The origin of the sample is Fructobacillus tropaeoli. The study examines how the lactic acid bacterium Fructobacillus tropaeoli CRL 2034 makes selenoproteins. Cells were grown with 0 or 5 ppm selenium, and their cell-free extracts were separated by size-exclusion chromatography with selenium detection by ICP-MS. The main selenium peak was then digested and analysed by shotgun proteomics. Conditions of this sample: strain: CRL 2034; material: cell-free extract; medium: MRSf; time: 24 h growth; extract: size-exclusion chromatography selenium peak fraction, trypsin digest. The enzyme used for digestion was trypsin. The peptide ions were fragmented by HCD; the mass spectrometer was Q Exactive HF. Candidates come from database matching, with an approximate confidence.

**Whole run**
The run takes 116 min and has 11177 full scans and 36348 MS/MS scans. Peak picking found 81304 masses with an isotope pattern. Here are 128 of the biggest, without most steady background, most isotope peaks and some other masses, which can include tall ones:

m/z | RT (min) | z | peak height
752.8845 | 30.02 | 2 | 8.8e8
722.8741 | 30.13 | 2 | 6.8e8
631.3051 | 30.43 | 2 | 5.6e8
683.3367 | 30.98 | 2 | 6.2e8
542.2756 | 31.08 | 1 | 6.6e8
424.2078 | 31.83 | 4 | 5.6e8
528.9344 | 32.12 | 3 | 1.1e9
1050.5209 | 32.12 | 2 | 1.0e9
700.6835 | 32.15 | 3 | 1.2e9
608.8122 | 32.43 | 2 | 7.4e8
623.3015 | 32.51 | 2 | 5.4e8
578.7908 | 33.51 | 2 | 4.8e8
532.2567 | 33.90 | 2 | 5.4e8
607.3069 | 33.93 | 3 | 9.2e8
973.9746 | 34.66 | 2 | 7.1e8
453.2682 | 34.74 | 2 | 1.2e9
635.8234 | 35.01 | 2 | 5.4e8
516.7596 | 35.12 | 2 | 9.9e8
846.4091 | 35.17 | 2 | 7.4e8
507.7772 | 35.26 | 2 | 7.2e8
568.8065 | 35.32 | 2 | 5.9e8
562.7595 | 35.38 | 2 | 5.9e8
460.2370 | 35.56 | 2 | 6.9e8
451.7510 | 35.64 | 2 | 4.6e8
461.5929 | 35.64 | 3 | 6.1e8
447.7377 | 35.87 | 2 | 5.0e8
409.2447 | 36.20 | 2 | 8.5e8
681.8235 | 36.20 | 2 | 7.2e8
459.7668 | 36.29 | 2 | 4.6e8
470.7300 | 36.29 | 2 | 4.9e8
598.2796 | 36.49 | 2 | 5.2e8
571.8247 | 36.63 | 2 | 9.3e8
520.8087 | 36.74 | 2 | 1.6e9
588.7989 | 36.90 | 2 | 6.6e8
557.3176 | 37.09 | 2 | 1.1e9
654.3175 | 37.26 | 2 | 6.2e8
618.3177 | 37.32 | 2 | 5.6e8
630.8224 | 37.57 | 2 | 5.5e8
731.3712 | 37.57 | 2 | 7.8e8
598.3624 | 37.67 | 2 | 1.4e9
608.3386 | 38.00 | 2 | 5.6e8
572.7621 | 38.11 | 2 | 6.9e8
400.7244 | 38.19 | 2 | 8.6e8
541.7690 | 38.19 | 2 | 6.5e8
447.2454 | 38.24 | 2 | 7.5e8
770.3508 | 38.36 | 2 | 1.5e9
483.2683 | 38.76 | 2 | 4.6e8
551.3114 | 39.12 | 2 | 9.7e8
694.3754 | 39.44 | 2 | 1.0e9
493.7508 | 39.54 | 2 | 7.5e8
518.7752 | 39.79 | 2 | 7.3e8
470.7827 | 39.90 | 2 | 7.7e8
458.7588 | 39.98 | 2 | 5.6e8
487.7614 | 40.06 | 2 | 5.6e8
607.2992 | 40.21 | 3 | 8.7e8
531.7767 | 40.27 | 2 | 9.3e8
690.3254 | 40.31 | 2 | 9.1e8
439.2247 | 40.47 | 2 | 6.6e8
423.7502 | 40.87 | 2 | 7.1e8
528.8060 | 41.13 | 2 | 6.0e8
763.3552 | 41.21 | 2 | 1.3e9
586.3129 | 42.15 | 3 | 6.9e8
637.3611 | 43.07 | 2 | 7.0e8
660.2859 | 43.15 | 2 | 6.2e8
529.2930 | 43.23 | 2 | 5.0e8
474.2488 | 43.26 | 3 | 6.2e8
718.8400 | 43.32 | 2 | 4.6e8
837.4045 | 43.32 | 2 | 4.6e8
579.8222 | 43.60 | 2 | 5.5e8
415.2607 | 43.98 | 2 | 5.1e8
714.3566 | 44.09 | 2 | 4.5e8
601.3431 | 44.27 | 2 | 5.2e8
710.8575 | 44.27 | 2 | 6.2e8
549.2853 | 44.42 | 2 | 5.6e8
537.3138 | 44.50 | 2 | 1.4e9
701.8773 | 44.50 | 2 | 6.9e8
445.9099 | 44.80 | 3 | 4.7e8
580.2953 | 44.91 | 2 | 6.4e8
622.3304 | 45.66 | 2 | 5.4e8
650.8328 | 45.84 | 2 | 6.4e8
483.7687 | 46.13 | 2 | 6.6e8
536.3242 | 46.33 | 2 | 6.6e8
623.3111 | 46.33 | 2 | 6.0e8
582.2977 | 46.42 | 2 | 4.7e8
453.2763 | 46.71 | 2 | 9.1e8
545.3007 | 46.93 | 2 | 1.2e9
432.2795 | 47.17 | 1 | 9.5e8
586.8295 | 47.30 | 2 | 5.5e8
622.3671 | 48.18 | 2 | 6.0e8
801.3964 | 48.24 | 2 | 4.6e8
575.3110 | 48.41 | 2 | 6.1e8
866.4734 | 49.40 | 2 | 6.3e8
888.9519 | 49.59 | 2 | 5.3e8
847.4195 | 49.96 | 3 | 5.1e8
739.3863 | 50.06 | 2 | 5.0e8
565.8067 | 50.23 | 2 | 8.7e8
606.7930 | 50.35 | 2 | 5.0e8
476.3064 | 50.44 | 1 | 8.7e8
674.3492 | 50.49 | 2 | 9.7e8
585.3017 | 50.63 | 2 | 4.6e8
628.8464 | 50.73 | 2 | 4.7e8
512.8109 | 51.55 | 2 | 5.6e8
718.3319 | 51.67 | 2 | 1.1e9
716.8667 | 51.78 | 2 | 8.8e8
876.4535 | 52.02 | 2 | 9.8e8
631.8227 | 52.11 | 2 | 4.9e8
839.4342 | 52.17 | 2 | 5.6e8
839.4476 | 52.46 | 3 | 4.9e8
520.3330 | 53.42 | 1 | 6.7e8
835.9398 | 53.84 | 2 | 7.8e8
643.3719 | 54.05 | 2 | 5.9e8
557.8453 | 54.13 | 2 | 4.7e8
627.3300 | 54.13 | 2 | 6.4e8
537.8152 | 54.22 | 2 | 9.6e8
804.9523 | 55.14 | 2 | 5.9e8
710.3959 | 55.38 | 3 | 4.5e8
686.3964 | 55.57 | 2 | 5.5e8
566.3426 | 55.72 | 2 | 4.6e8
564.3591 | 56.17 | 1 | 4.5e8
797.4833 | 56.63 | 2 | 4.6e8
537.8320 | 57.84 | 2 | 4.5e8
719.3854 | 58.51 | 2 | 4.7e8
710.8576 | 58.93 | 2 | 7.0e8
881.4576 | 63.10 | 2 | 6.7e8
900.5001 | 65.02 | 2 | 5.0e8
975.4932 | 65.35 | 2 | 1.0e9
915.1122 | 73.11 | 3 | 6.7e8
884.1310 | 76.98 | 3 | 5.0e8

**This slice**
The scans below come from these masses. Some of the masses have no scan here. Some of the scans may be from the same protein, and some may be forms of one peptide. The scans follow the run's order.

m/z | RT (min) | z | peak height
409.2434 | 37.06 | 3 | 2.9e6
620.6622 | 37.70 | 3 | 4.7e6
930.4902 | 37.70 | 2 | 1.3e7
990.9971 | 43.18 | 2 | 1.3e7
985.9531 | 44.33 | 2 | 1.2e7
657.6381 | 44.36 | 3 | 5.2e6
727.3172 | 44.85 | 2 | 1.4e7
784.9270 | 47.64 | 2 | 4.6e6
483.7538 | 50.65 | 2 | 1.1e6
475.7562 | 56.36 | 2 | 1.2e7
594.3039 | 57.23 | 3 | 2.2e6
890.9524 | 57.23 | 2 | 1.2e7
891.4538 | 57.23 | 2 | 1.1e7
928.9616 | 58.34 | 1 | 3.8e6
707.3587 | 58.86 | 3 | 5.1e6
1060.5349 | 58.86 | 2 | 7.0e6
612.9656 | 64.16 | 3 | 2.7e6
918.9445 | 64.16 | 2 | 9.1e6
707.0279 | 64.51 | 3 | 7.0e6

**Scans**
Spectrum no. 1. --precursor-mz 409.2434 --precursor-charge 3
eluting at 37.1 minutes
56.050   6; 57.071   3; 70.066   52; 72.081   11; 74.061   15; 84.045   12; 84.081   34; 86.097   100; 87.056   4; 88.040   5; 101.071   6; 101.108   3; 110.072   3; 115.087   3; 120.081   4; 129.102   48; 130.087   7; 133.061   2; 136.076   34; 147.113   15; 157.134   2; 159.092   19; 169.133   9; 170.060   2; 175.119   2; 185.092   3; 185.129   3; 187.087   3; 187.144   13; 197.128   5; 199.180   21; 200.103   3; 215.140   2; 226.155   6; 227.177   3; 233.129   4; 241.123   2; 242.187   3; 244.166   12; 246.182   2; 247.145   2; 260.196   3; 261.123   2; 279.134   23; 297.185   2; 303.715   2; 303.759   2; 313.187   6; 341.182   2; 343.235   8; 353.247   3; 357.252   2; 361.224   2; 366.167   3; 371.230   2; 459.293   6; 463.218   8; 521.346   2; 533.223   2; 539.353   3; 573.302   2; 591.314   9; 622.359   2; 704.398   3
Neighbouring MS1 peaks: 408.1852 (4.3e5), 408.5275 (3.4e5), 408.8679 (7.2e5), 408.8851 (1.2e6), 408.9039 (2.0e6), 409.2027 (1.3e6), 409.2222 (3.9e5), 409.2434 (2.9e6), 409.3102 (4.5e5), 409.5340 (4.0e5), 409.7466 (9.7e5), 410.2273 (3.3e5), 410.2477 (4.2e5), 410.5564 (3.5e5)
Peak identities:
mz,ion
147.113,y1
74.061,y1^2+
260.196,y2
459.293,y4
622.359,y5
215.140,b2
343.235,b3
129.102,y1-H2O
130.087,y1-NH3
242.187,y2-H2O
371.230,y3-NH3
197.128,b2-H2O
187.144,a2
200.103,int AQ
226.155,int KP
233.129,int PY-CO
261.123,int PY
313.187,int AQL
70.066,immonium P
84.045,immonium Q-NH3
84.081,immonium K-NH3
86.097,immonium L/I
101.071,immonium Q
101.108,immonium K
136.076,immonium Y
Peptide: TLKPYYAQLK with an M+1 precursor
How sure: weak

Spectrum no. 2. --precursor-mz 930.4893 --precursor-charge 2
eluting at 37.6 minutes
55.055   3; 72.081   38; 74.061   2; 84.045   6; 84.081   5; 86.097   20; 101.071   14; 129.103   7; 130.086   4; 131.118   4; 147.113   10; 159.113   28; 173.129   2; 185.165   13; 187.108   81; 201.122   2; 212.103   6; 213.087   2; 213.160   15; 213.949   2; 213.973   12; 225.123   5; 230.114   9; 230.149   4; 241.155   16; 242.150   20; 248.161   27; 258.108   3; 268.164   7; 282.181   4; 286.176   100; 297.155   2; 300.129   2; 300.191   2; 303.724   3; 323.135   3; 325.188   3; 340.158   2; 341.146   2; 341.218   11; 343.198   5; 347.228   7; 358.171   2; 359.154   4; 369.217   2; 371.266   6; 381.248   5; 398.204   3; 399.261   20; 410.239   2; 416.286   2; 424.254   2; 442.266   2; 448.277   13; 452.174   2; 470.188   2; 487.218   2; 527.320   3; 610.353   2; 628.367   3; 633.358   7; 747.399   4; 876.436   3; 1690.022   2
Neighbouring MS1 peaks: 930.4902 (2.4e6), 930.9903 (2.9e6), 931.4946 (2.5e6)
Peak identities:
mz,ion
147.113,y1
248.161,y2
347.228,y3
448.277,y4
633.358,y6
747.399,y7
876.436,y8
187.108,b2
286.176,b3
399.261,b4
527.320,b5
628.367,b6
129.103,y1-H2O
130.086,y1-NH3
230.149,y2-H2O
268.164,b3-H2O
381.248,b4-H2O
610.353,b6-H2O
159.113,a2
371.266,a4
173.129,int TV-CO
185.165,int VL-CO
201.122,int TV
212.103,int QT-H2O
213.160,int VL
230.114,int QT
242.150,int LQ
258.108,int QE
300.129,int NGQ
325.188,int LQT-H2O
341.146,int TQE-H2O
341.218,int VLQ
343.198,int LQT
358.171,int QTQ
359.154,int TQE
442.266,int VLQT
487.218,int QTQE
72.081,immonium V
74.061,immonium T
84.045,immonium E-H2O
84.081,immonium K-NH3
86.097,immonium L/I
101.071,immonium Q
Peptide: SVVLQTQEVENGQTVTK
How sure: very strong

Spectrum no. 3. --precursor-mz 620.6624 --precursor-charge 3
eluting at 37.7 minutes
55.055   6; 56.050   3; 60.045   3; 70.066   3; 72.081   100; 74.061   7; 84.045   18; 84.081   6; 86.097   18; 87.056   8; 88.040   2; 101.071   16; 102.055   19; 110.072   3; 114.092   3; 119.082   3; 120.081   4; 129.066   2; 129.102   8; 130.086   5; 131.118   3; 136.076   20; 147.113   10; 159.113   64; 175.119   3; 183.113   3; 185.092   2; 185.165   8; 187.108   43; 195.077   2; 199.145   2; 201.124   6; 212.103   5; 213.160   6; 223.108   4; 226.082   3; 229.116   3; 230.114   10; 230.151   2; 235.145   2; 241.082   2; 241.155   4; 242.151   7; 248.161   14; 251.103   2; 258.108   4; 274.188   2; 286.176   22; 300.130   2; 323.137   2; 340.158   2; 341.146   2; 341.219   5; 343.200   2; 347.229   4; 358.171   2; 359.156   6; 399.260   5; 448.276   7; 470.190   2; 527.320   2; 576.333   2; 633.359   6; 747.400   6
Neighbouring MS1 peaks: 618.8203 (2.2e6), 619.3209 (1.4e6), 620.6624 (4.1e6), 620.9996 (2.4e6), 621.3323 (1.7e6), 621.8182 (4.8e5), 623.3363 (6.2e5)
The same neutral mass as scan 2, in a different charge state and at about the same time. The peaks in common include that scan's b4, b5, y1, y2, y3, y4, y6 and y7.
Peak identities:
mz,ion
147.113,y1
74.061,y1^2+
248.161,y2
347.229,y3
448.276,y4
576.333,y5
633.359,y6
747.400,y7
187.108,b2
286.176,b3
399.260,b4
527.320,b5
129.102,y1-H2O
130.086,y1-NH3
230.151,y2-H2O
60.045,a1
159.113,a2
183.113,int TV-H2O
185.165,int VL-CO
199.145,int VV
201.124,int TV
212.103,int QT-H2O
213.160,int VL
229.116,int EV
230.114,int QT
242.151,int LQ
258.108,int QE
300.130,int NGQ
341.146,int TQE-H2O
341.219,int VLQ
343.200,int LQT
358.171,int QTQ
359.156,int TQE
72.081,immonium V
84.045,immonium E-H2O
84.081,immonium K-NH3
86.097,immonium L/I
87.056,immonium N
101.071,immonium Q
102.055,immonium E
Peptide: SVVLQTQEVENGQTVTK
How sure: very strong

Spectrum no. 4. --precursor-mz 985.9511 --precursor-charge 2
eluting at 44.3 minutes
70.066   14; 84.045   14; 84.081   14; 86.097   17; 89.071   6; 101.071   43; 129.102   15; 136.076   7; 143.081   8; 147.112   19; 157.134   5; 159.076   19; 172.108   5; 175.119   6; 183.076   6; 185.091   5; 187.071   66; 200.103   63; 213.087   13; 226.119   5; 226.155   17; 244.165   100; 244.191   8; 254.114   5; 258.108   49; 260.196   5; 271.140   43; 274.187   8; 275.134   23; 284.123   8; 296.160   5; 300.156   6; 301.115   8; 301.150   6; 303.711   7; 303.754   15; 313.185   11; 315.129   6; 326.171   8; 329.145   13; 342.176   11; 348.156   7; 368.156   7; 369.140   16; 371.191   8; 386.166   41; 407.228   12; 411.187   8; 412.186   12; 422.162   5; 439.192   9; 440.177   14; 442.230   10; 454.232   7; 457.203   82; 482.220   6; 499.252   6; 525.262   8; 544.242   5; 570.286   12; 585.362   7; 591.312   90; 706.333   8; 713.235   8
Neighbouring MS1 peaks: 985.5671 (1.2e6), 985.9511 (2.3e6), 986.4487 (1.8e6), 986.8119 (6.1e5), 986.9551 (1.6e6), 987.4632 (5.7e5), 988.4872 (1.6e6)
Peak identities:
mz,ion
147.112,y1
244.165,y2
407.228,y3
591.312,y5
706.333,y6
187.071,b2
258.108,b3
386.166,b4
457.203,b5
570.286,b6
129.102,y1-H2O
226.155,y2-H2O
368.156,b4-H2O
369.140,b4-NH3
439.192,b5-H2O
440.177,b5-NH3
159.076,a2
143.081,int AA
172.108,int AQ-CO
185.091,int PS
200.103,int AQ
213.087,int DP
271.140,int AAQ
313.185,int QAL
342.176,int AAQA
348.156,int PSY
70.066,immonium P
84.045,immonium Q-NH3
84.081,immonium K-NH3
86.097,immonium L/I
101.071,immonium Q
136.076,immonium Y
Peptide: DAAQALSTDGYATDPSYPK
How sure: very strong

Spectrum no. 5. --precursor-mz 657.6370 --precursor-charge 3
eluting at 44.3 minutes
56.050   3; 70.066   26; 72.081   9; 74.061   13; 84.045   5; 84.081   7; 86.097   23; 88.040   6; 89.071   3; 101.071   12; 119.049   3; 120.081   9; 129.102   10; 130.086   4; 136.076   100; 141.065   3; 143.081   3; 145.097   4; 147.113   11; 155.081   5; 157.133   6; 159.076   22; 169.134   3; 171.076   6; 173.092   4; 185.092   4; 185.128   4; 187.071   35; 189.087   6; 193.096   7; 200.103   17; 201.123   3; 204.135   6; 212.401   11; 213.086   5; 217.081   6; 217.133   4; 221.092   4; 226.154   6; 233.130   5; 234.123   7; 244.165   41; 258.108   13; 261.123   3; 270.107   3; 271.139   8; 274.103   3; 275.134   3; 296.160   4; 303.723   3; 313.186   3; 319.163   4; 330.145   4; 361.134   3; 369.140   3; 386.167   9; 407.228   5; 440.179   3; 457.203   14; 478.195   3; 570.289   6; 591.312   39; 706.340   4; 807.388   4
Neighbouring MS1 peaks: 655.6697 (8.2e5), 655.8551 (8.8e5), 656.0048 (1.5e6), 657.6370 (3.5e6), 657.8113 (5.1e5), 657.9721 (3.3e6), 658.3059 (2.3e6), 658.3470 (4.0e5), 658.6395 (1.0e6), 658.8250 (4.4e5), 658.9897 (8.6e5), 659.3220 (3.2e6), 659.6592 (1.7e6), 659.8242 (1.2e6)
Same neutral mass as scan 4, at another charge and at about the same time. The peaks in common include scan 4's b4, b5, b6, y1, y2, y3, y5 and y6.
Peak identities:
mz,ion
147.113,y1
74.061,y1^2+
244.165,y2
407.228,y3
591.312,y5
296.160,y5^2+
706.340,y6
807.388,y7
187.071,b2
258.108,b3
386.167,b4
457.203,b5
570.289,b6
129.102,y1-H2O
130.086,y1-NH3
226.154,y2-H2O
369.140,b4-NH3
440.179,b5-NH3
88.040,a1
159.076,a2
143.081,int AA
145.097,int AT-CO
155.081,int AT-H2O
157.133,int AL-CO
171.076,int ST-H2O
173.092,int AT
185.092,int PS
185.128,int AL
189.087,int ST
193.096,int GY-CO
200.103,int AQ
201.123,int LS
213.086,int DP
217.081,int TD
221.092,int GY
233.130,int YP-CO
261.123,int YP
271.139,int AAQ
274.103,int TDG
313.186,int QAL
361.134,int STDG
70.066,immonium P
84.045,immonium Q-NH3
84.081,immonium K-NH3
86.097,immonium L/I
101.071,immonium Q
136.076,immonium Y
Peptide: DAAQALSTDGYATDPSYPK
How sure: very strong

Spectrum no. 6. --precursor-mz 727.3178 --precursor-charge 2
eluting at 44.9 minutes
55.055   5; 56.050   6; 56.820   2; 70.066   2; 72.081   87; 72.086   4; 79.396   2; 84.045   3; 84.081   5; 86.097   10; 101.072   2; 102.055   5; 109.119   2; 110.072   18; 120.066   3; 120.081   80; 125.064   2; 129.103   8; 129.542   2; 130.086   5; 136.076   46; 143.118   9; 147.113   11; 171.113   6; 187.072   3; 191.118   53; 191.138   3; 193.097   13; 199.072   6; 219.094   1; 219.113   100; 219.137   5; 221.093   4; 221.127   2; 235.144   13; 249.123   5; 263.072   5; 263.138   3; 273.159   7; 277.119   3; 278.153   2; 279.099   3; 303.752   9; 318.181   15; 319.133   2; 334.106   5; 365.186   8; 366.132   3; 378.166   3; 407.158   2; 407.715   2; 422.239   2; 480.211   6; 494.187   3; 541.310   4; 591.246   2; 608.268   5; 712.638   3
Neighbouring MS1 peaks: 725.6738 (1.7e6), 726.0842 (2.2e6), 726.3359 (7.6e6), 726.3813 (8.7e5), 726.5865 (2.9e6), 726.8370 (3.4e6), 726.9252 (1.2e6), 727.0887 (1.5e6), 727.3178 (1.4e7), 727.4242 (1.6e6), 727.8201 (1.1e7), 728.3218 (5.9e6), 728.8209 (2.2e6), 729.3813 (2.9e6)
Peak identities:
mz,ion
147.113,y1
278.153,y2
365.186,y3
480.211,y4
608.268,y5
219.113,b2
318.181,b3
129.103,y1-H2O
130.086,y1-NH3
591.246,y5-NH3
191.118,a2
143.118,int AV-CO
171.113,int AV
235.144,int VY-CO
263.138,int VY
279.099,int YD
334.106,int DSM
366.132,int YDS
378.166,int VYD
407.158,int YQD
494.187,int DSYQ
72.081,immonium V
84.045,immonium Q-NH3
84.081,immonium K-NH3
101.072,immonium Q
120.081,immonium F
136.076,immonium Y
Peptide: FAVYDSYQDSMK
How sure: very strong

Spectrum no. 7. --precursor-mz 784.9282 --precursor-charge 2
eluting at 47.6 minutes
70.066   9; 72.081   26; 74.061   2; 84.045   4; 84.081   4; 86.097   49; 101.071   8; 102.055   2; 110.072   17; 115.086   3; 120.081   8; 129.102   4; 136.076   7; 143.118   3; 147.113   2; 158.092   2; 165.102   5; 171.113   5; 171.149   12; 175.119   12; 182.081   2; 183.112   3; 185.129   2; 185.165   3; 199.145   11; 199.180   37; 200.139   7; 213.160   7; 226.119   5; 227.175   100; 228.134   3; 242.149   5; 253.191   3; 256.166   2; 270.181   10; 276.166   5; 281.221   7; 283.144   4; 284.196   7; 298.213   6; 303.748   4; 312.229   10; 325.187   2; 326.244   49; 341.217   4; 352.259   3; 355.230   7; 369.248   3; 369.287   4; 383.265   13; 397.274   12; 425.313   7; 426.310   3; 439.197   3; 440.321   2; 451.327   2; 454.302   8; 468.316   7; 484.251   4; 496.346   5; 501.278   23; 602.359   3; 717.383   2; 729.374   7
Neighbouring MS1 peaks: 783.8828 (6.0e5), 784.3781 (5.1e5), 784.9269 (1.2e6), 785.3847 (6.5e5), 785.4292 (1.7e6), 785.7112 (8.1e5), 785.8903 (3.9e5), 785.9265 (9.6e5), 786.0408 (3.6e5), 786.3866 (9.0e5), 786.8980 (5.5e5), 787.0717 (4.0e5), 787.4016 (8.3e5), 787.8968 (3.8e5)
Peak identities: none made
Peptide: unassigned

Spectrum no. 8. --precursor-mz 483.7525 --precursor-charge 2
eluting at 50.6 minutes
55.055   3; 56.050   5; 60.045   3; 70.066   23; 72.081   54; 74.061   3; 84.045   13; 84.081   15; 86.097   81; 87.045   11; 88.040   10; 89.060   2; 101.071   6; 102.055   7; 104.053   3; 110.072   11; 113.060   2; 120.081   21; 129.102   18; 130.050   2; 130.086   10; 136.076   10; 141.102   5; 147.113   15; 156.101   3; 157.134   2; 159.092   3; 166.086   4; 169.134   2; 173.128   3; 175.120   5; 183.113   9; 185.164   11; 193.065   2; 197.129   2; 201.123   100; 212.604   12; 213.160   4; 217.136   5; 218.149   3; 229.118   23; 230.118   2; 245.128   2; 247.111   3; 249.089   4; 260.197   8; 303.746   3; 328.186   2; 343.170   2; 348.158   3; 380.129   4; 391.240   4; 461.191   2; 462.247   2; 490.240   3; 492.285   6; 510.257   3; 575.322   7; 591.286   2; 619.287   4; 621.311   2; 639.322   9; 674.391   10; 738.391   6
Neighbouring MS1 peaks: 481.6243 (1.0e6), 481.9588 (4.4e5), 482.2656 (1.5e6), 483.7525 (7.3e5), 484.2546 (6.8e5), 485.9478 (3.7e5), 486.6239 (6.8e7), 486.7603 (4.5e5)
Peak identities:
mz,ion
147.113,y1
260.197,y2
391.240,y3
492.285,y4
639.322,y5
738.391,y6
229.118,b2
328.186,b3
129.102,y1-H2O
130.086,y1-NH3
575.322,y5-CH4SO
621.311,y5-H2O
674.391,y6-CH4SO
88.040,a1
201.123,a2
185.164,int LV-CO
213.160,int LV
247.111,int VM[Oxidation]
249.089,int M[Oxidation]T
348.158,int VM[Oxidation]T
380.129,int M[Oxidation]TM
72.081,immonium V
74.061,immonium T
84.081,immonium K-NH3
86.097,immonium L/I
104.053,immonium M
Peptide: DLVM[Oxidation]TMLK
How sure: very strong

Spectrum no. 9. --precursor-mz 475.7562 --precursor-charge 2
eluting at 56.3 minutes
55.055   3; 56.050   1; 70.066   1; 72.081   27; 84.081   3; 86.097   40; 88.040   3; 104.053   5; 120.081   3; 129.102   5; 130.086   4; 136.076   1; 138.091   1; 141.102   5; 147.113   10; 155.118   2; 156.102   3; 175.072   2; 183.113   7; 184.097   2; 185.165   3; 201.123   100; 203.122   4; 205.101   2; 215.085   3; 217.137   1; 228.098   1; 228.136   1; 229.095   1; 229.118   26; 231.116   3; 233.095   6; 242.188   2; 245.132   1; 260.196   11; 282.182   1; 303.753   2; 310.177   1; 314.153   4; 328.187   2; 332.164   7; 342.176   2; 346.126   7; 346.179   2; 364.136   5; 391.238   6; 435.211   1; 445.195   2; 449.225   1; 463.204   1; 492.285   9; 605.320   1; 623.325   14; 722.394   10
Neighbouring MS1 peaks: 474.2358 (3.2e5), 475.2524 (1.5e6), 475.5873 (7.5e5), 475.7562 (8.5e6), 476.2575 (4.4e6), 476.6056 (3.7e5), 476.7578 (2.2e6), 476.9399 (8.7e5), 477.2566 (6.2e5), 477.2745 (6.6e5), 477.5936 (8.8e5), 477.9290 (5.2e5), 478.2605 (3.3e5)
Against scan 8, this peptide measures about 15.99 Da lighter. Recurring here: that scan's b2, b3, y1, y2, y3 and y4. Moved by the same mass: scan 8's y5 to 623.325, y6 to 722.394.
Peak identities:
mz,ion
147.113,y1
260.196,y2
391.238,y3
492.285,y4
623.325,y5
722.394,y6
229.118,b2
328.187,b3
129.102,y1-H2O
130.086,y1-NH3
242.188,y2-H2O
605.320,y5-H2O
310.177,b3-H2O
88.040,a1
201.123,a2
203.122,int VM-CO
205.101,int MT-CO
215.085,int MT-H2O
217.137,int ML-CO
231.116,int VM
233.095,int MT
245.132,int ML
314.153,int VMT-H2O
332.164,int VMT
346.126,int MTM-H2O
346.179,int TML
364.136,int MTM
463.204,int VMTM
72.081,immonium V
84.081,immonium K-NH3
86.097,immonium L/I
104.053,immonium M
Peptide: DLVMTMLK
How sure: very strong

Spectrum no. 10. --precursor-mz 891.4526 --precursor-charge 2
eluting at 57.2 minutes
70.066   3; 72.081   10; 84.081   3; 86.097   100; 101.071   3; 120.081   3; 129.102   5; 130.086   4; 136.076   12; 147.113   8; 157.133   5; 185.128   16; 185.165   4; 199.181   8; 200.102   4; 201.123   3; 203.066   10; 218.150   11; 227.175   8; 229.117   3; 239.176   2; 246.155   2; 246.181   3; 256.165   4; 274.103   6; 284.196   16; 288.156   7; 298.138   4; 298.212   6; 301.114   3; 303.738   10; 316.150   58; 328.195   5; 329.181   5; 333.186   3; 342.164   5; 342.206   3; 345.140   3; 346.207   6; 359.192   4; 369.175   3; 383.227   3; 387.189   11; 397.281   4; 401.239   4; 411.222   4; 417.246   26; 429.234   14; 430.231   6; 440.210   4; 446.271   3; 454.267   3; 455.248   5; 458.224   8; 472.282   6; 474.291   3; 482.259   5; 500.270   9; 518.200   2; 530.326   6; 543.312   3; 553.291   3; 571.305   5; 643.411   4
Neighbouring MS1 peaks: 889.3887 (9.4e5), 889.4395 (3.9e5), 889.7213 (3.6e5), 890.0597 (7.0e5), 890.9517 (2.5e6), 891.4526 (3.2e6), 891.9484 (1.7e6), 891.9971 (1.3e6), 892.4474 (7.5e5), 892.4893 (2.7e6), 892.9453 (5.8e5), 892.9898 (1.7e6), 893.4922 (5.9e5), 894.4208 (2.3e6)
Peak identities:
mz,ion
147.113,y1
218.150,y2
346.207,y3
417.246,y4
530.326,y5
643.411,y6
203.066,b2
316.150,b3
429.234,b4
500.270,b5
571.305,b6
129.102,y1-H2O
130.086,y1-NH3
201.123,y2-NH3
328.195,y3-H2O
329.181,y3-NH3
298.138,b3-H2O
411.222,b4-H2O
482.259,b5-H2O
553.291,b6-H2O
288.156,a3
401.239,a4
543.312,a6
157.133,int LA-CO
185.128,int LA
199.181,int LL-CO
200.102,int AQ
227.175,int LL
229.117,int DL
256.165,int LAA
298.212,int LLA
84.081,immonium K-NH3
86.097,immonium L/I
101.071,immonium Q
136.076,immonium Y
Peptide: SDLLAAYSDSDLIAQAK with an M+1 precursor
How sure: very strong

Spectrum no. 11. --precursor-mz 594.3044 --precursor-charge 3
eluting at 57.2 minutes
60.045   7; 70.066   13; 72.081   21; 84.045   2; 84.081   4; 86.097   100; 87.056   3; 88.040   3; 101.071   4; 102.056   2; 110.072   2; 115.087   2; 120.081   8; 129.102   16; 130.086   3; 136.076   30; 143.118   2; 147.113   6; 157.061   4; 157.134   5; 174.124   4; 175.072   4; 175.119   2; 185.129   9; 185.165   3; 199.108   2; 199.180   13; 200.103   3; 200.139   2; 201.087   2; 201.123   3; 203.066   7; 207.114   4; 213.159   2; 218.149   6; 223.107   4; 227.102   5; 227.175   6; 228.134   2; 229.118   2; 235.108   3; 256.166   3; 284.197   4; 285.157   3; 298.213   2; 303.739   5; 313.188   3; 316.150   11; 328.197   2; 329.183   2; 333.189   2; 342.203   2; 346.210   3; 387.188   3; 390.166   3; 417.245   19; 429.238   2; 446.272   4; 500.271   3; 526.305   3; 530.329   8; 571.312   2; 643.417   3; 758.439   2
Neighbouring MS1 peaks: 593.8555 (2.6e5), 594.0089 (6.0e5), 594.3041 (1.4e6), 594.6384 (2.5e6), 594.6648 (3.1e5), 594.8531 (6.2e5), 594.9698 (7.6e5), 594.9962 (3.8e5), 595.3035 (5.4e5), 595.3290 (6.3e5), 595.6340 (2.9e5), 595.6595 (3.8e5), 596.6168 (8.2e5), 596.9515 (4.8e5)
Peak identities:
mz,ion
147.113,y1
218.149,y2
346.210,y3
417.245,y4
530.329,y5
643.417,y6
758.439,y7
203.066,b2
316.150,b3
429.238,b4
500.271,b5
571.312,b6
129.102,y1-H2O
130.086,y1-NH3
200.139,y2-H2O
201.123,y2-NH3
328.197,y3-H2O
329.183,y3-NH3
60.045,a1
175.072,a2
157.134,int LA-CO
185.129,int LA
199.180,int LL-CO
200.103,int AQ
207.114,int AY-CO
227.175,int LL
229.118,int DL
235.108,int AY
256.166,int LAA
298.213,int LLA
313.188,int IAQ
342.203,int DLL
84.045,immonium Q-NH3
84.081,immonium K-NH3
86.097,immonium L/I
88.040,immonium D
101.071,immonium Q
136.076,immonium Y
Peptide: SDLLAAYSDSDLIAQAK
How sure: very strong

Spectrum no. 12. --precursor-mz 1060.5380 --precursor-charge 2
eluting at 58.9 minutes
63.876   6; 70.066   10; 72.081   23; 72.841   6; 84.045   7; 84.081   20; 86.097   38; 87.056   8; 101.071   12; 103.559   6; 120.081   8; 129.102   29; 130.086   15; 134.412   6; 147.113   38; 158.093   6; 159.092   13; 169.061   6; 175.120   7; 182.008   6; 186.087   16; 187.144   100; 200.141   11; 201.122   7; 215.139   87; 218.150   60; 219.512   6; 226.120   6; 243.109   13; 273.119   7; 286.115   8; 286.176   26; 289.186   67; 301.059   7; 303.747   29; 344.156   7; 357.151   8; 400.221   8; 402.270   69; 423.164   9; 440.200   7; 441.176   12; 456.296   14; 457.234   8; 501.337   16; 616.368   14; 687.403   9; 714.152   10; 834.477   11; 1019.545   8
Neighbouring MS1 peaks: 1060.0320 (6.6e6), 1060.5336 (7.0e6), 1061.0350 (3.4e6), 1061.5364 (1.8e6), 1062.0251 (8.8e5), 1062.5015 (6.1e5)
Peak identities:
mz,ion
147.113,y1
218.150,y2
289.186,y3
402.270,y4
501.337,y5
616.368,y6
687.403,y7
834.477,y8
215.139,b2
286.176,b3
400.221,b4
129.102,y1-H2O
130.086,y1-NH3
200.141,y2-H2O
201.122,y2-NH3
187.144,a2
158.093,int AN-CO
186.087,int AN
243.109,int NQ
273.119,int GNT
286.115,int NGN
357.151,int ANGN
72.081,immonium V
84.045,immonium Q-NH3
84.081,immonium K-NH3
86.097,immonium L/I
87.056,immonium N
101.071,immonium Q
120.081,immonium F
159.092,immonium W
Peptide: TIANGNTWNANQFADVLAAK with an M+1 precursor
How sure: strong

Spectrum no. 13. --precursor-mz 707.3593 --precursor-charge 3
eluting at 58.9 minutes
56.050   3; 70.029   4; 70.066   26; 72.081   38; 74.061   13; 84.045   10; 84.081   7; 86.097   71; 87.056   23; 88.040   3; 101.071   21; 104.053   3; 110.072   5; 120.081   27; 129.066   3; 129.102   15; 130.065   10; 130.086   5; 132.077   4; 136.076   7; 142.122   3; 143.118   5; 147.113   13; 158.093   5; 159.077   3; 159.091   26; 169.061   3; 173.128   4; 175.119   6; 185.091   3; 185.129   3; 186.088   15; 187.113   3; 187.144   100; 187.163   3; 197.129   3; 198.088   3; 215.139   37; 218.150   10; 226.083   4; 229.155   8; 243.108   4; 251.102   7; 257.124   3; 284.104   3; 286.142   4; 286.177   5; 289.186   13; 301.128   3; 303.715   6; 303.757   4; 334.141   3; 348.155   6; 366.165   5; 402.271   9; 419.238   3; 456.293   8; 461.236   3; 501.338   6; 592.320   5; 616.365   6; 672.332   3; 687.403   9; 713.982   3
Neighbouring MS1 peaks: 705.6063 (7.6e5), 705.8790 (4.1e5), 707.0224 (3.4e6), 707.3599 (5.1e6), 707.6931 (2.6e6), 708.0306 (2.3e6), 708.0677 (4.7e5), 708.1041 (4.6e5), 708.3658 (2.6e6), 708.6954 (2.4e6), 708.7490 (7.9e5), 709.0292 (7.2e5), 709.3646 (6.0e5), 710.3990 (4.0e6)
Peak identities:
mz,ion
147.113,y1
74.061,y1^2+
218.150,y2
289.186,y3
402.271,y4
501.338,y5
616.365,y6
687.403,y7
215.139,b2
286.177,b3
672.332,b7
129.102,y1-H2O
130.086,y1-NH3
197.129,b2-H2O
187.144,a2
158.093,int AN-CO
185.129,int IA
186.088,int AN
243.108,int NQ
286.142,int ADV
301.128,int WN
334.141,int FAD
72.081,immonium V
84.045,immonium Q-NH3
84.081,immonium K-NH3
86.097,immonium L/I
87.056,immonium N
88.040,immonium D
101.071,immonium Q
120.081,immonium F
159.091,immonium W
Peptide: TIANGNTWNANQFADVLAAK with an M+1 precursor
How sure: very strong

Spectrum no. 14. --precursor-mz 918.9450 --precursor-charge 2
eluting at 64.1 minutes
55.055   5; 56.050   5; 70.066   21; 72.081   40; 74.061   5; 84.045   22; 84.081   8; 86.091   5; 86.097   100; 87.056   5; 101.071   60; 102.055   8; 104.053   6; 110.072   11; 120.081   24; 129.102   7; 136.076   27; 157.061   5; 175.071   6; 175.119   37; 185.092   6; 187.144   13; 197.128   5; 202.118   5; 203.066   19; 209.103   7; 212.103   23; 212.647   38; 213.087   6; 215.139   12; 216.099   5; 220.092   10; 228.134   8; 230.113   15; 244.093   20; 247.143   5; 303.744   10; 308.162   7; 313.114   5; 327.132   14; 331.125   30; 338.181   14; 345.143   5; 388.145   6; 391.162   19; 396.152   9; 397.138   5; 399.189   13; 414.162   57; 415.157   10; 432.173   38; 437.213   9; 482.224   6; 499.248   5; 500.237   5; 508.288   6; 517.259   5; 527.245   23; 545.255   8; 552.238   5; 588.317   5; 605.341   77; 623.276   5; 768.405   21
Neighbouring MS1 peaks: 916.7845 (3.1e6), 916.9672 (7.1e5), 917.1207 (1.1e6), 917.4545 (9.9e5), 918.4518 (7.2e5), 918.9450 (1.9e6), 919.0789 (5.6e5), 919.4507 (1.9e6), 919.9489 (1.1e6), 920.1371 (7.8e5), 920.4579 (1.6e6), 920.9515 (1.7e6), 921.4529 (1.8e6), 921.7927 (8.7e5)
Peak identities:
mz,ion
175.119,y1
338.181,y2
508.288,y4
605.341,y5
768.405,y6
203.066,b2
331.125,b3
432.173,b4
545.255,b5
588.317,y5-NH3
313.114,b3-H2O
414.162,b4-H2O
527.245,b5-H2O
175.071,a2
517.259,a5
187.144,int TL-CO
197.128,int TL-H2O
202.118,int QT-CO
212.103,int QT-H2O
215.139,int TL
216.099,int DQ-CO
230.113,int QT
244.093,int DQ
247.143,int FV
327.132,int DQT-H2O
345.143,int DQT
70.066,immonium P
72.081,immonium V
74.061,immonium T
84.045,immonium Q-NH3
86.097,immonium L/I
101.071,immonium Q
120.081,immonium F
136.076,immonium Y
Peptide: SDQTLYDFVYPGIYR
How sure: very strong

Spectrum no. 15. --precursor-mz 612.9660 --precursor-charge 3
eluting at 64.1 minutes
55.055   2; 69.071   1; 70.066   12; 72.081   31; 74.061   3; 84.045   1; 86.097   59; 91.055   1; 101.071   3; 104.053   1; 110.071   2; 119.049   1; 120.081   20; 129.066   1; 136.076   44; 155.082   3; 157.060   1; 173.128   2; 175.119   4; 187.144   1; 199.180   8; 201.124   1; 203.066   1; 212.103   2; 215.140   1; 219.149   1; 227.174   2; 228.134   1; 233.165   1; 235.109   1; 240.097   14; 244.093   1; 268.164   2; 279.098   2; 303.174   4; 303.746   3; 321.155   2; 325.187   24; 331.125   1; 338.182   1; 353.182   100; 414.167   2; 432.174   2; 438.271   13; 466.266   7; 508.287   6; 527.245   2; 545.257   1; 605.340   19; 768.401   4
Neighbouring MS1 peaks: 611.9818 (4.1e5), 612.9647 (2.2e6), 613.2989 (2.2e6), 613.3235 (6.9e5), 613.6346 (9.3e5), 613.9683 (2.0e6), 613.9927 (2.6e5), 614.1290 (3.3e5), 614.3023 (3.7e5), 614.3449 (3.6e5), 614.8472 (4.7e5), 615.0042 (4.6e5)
Same neutral mass as scan 14, in a different charge state and at about the same time. The peaks in common include scan 14's b3, b4, b5, y1, y2, y4, y5 and y6.
Peak identities:
mz,ion
175.119,y1
338.182,y2
508.287,y4
605.340,y5
303.174,y5^2+
768.401,y6
203.066,b2
331.125,b3
432.174,b4
545.257,b5
321.155,y2-NH3
414.167,b4-H2O
527.245,b5-H2O
155.082,int PG
187.144,int TL-CO
215.140,int TL
244.093,int DQ
268.164,int PGI
279.098,int YD
70.066,immonium P
72.081,immonium V
74.061,immonium T
84.045,immonium Q-NH3
86.097,immonium L/I
101.071,immonium Q
120.081,immonium F
136.076,immonium Y
Peptide: SDQTLYDFVYPGIYR
How sure: very strong

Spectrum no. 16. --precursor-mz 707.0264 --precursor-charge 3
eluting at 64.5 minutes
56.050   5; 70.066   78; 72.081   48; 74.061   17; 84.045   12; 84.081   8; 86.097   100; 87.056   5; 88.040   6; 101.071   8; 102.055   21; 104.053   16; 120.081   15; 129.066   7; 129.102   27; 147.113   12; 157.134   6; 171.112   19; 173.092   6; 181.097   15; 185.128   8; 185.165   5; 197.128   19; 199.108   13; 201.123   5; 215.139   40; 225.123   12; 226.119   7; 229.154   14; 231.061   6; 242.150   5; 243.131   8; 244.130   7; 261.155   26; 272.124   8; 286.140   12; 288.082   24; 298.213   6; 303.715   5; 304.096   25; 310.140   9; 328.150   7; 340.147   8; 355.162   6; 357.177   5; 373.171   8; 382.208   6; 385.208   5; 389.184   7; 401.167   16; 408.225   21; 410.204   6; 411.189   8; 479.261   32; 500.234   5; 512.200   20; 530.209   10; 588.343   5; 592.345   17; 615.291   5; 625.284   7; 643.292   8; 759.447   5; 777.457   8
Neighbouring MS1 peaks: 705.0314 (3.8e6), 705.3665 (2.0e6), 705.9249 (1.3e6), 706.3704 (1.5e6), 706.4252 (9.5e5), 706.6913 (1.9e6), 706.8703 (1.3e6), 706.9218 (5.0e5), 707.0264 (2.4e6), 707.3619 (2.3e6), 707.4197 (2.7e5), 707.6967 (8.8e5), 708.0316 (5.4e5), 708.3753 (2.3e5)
Peak identities: none made
Peptide: unidentified

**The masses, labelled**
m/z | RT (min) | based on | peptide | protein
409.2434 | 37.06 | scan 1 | TLKPYYAQLK with an M+1 precursor (uncertain) | Flagellum-specific peptidoglycan hydrolase FlgJ (FlgJ) (A0ABM9MZM7), if the peptide is right
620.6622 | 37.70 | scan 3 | SVVLQTQEVENGQTVTK | Flagellum-specific peptidoglycan hydrolase FlgJ (FlgJ) (A0ABM9MZM7)
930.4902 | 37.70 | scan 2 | SVVLQTQEVENGQTVTK | Flagellum-specific peptidoglycan hydrolase FlgJ (FlgJ) (A0ABM9MZM7)
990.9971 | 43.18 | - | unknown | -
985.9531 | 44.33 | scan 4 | DAAQALSTDGYATDPSYPK | Flagellum-specific peptidoglycan hydrolase FlgJ (FlgJ) (A0ABM9MZM7)
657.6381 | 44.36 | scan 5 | DAAQALSTDGYATDPSYPK | Flagellum-specific peptidoglycan hydrolase FlgJ (FlgJ) (A0ABM9MZM7)
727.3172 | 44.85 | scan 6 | FAVYDSYQDSMK | Flagellum-specific peptidoglycan hydrolase FlgJ (FlgJ) (A0ABM9MZM7)
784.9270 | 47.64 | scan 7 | unknown | -
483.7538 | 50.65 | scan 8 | DLVM[Oxidation]TMLK | Flagellum-specific peptidoglycan hydrolase FlgJ (FlgJ) (A0ABM9MZM7)
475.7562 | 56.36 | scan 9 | DLVMTMLK | Flagellum-specific peptidoglycan hydrolase FlgJ (FlgJ) (A0ABM9MZM7)
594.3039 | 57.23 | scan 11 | SDLLAAYSDSDLIAQAK | Flagellum-specific peptidoglycan hydrolase FlgJ (FlgJ) (A0ABM9MZM7)
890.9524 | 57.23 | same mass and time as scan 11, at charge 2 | SDLLAAYSDSDLIAQAK | Flagellum-specific peptidoglycan hydrolase FlgJ (FlgJ) (A0ABM9MZM7)
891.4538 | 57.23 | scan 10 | SDLLAAYSDSDLIAQAK with an M+1 precursor | Flagellum-specific peptidoglycan hydrolase FlgJ (FlgJ) (A0ABM9MZM7)
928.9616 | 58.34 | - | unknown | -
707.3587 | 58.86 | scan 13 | TIANGNTWNANQFADVLAAK with an M+1 precursor | Flagellum-specific peptidoglycan hydrolase FlgJ (FlgJ) (A0ABM9MZM7)
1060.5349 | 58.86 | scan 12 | TIANGNTWNANQFADVLAAK with an M+1 precursor | Flagellum-specific peptidoglycan hydrolase FlgJ (FlgJ) (A0ABM9MZM7)
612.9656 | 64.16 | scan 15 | SDQTLYDFVYPGIYR | Flagellum-specific peptidoglycan hydrolase FlgJ (FlgJ) (A0ABM9MZM7)
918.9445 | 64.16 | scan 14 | SDQTLYDFVYPGIYR | Flagellum-specific peptidoglycan hydrolase FlgJ (FlgJ) (A0ABM9MZM7)
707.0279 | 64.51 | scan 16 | unknown | -

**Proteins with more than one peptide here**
- Scans 2, 3, 4, 5, 6, 8, 9, 10, 11, 12, 13, 14 and 15: 7 peptides of Flagellum-specific peptidoglycan hydrolase FlgJ (FlgJ) (R53137_KAKDMLNK_01334, A0ABM9MZM7). These scans cover residues 155-171, 183-197, 206-213, 311-327, 331-342, 347-366 and 370-388 of its 405 residues. Scan 1 may belong here too.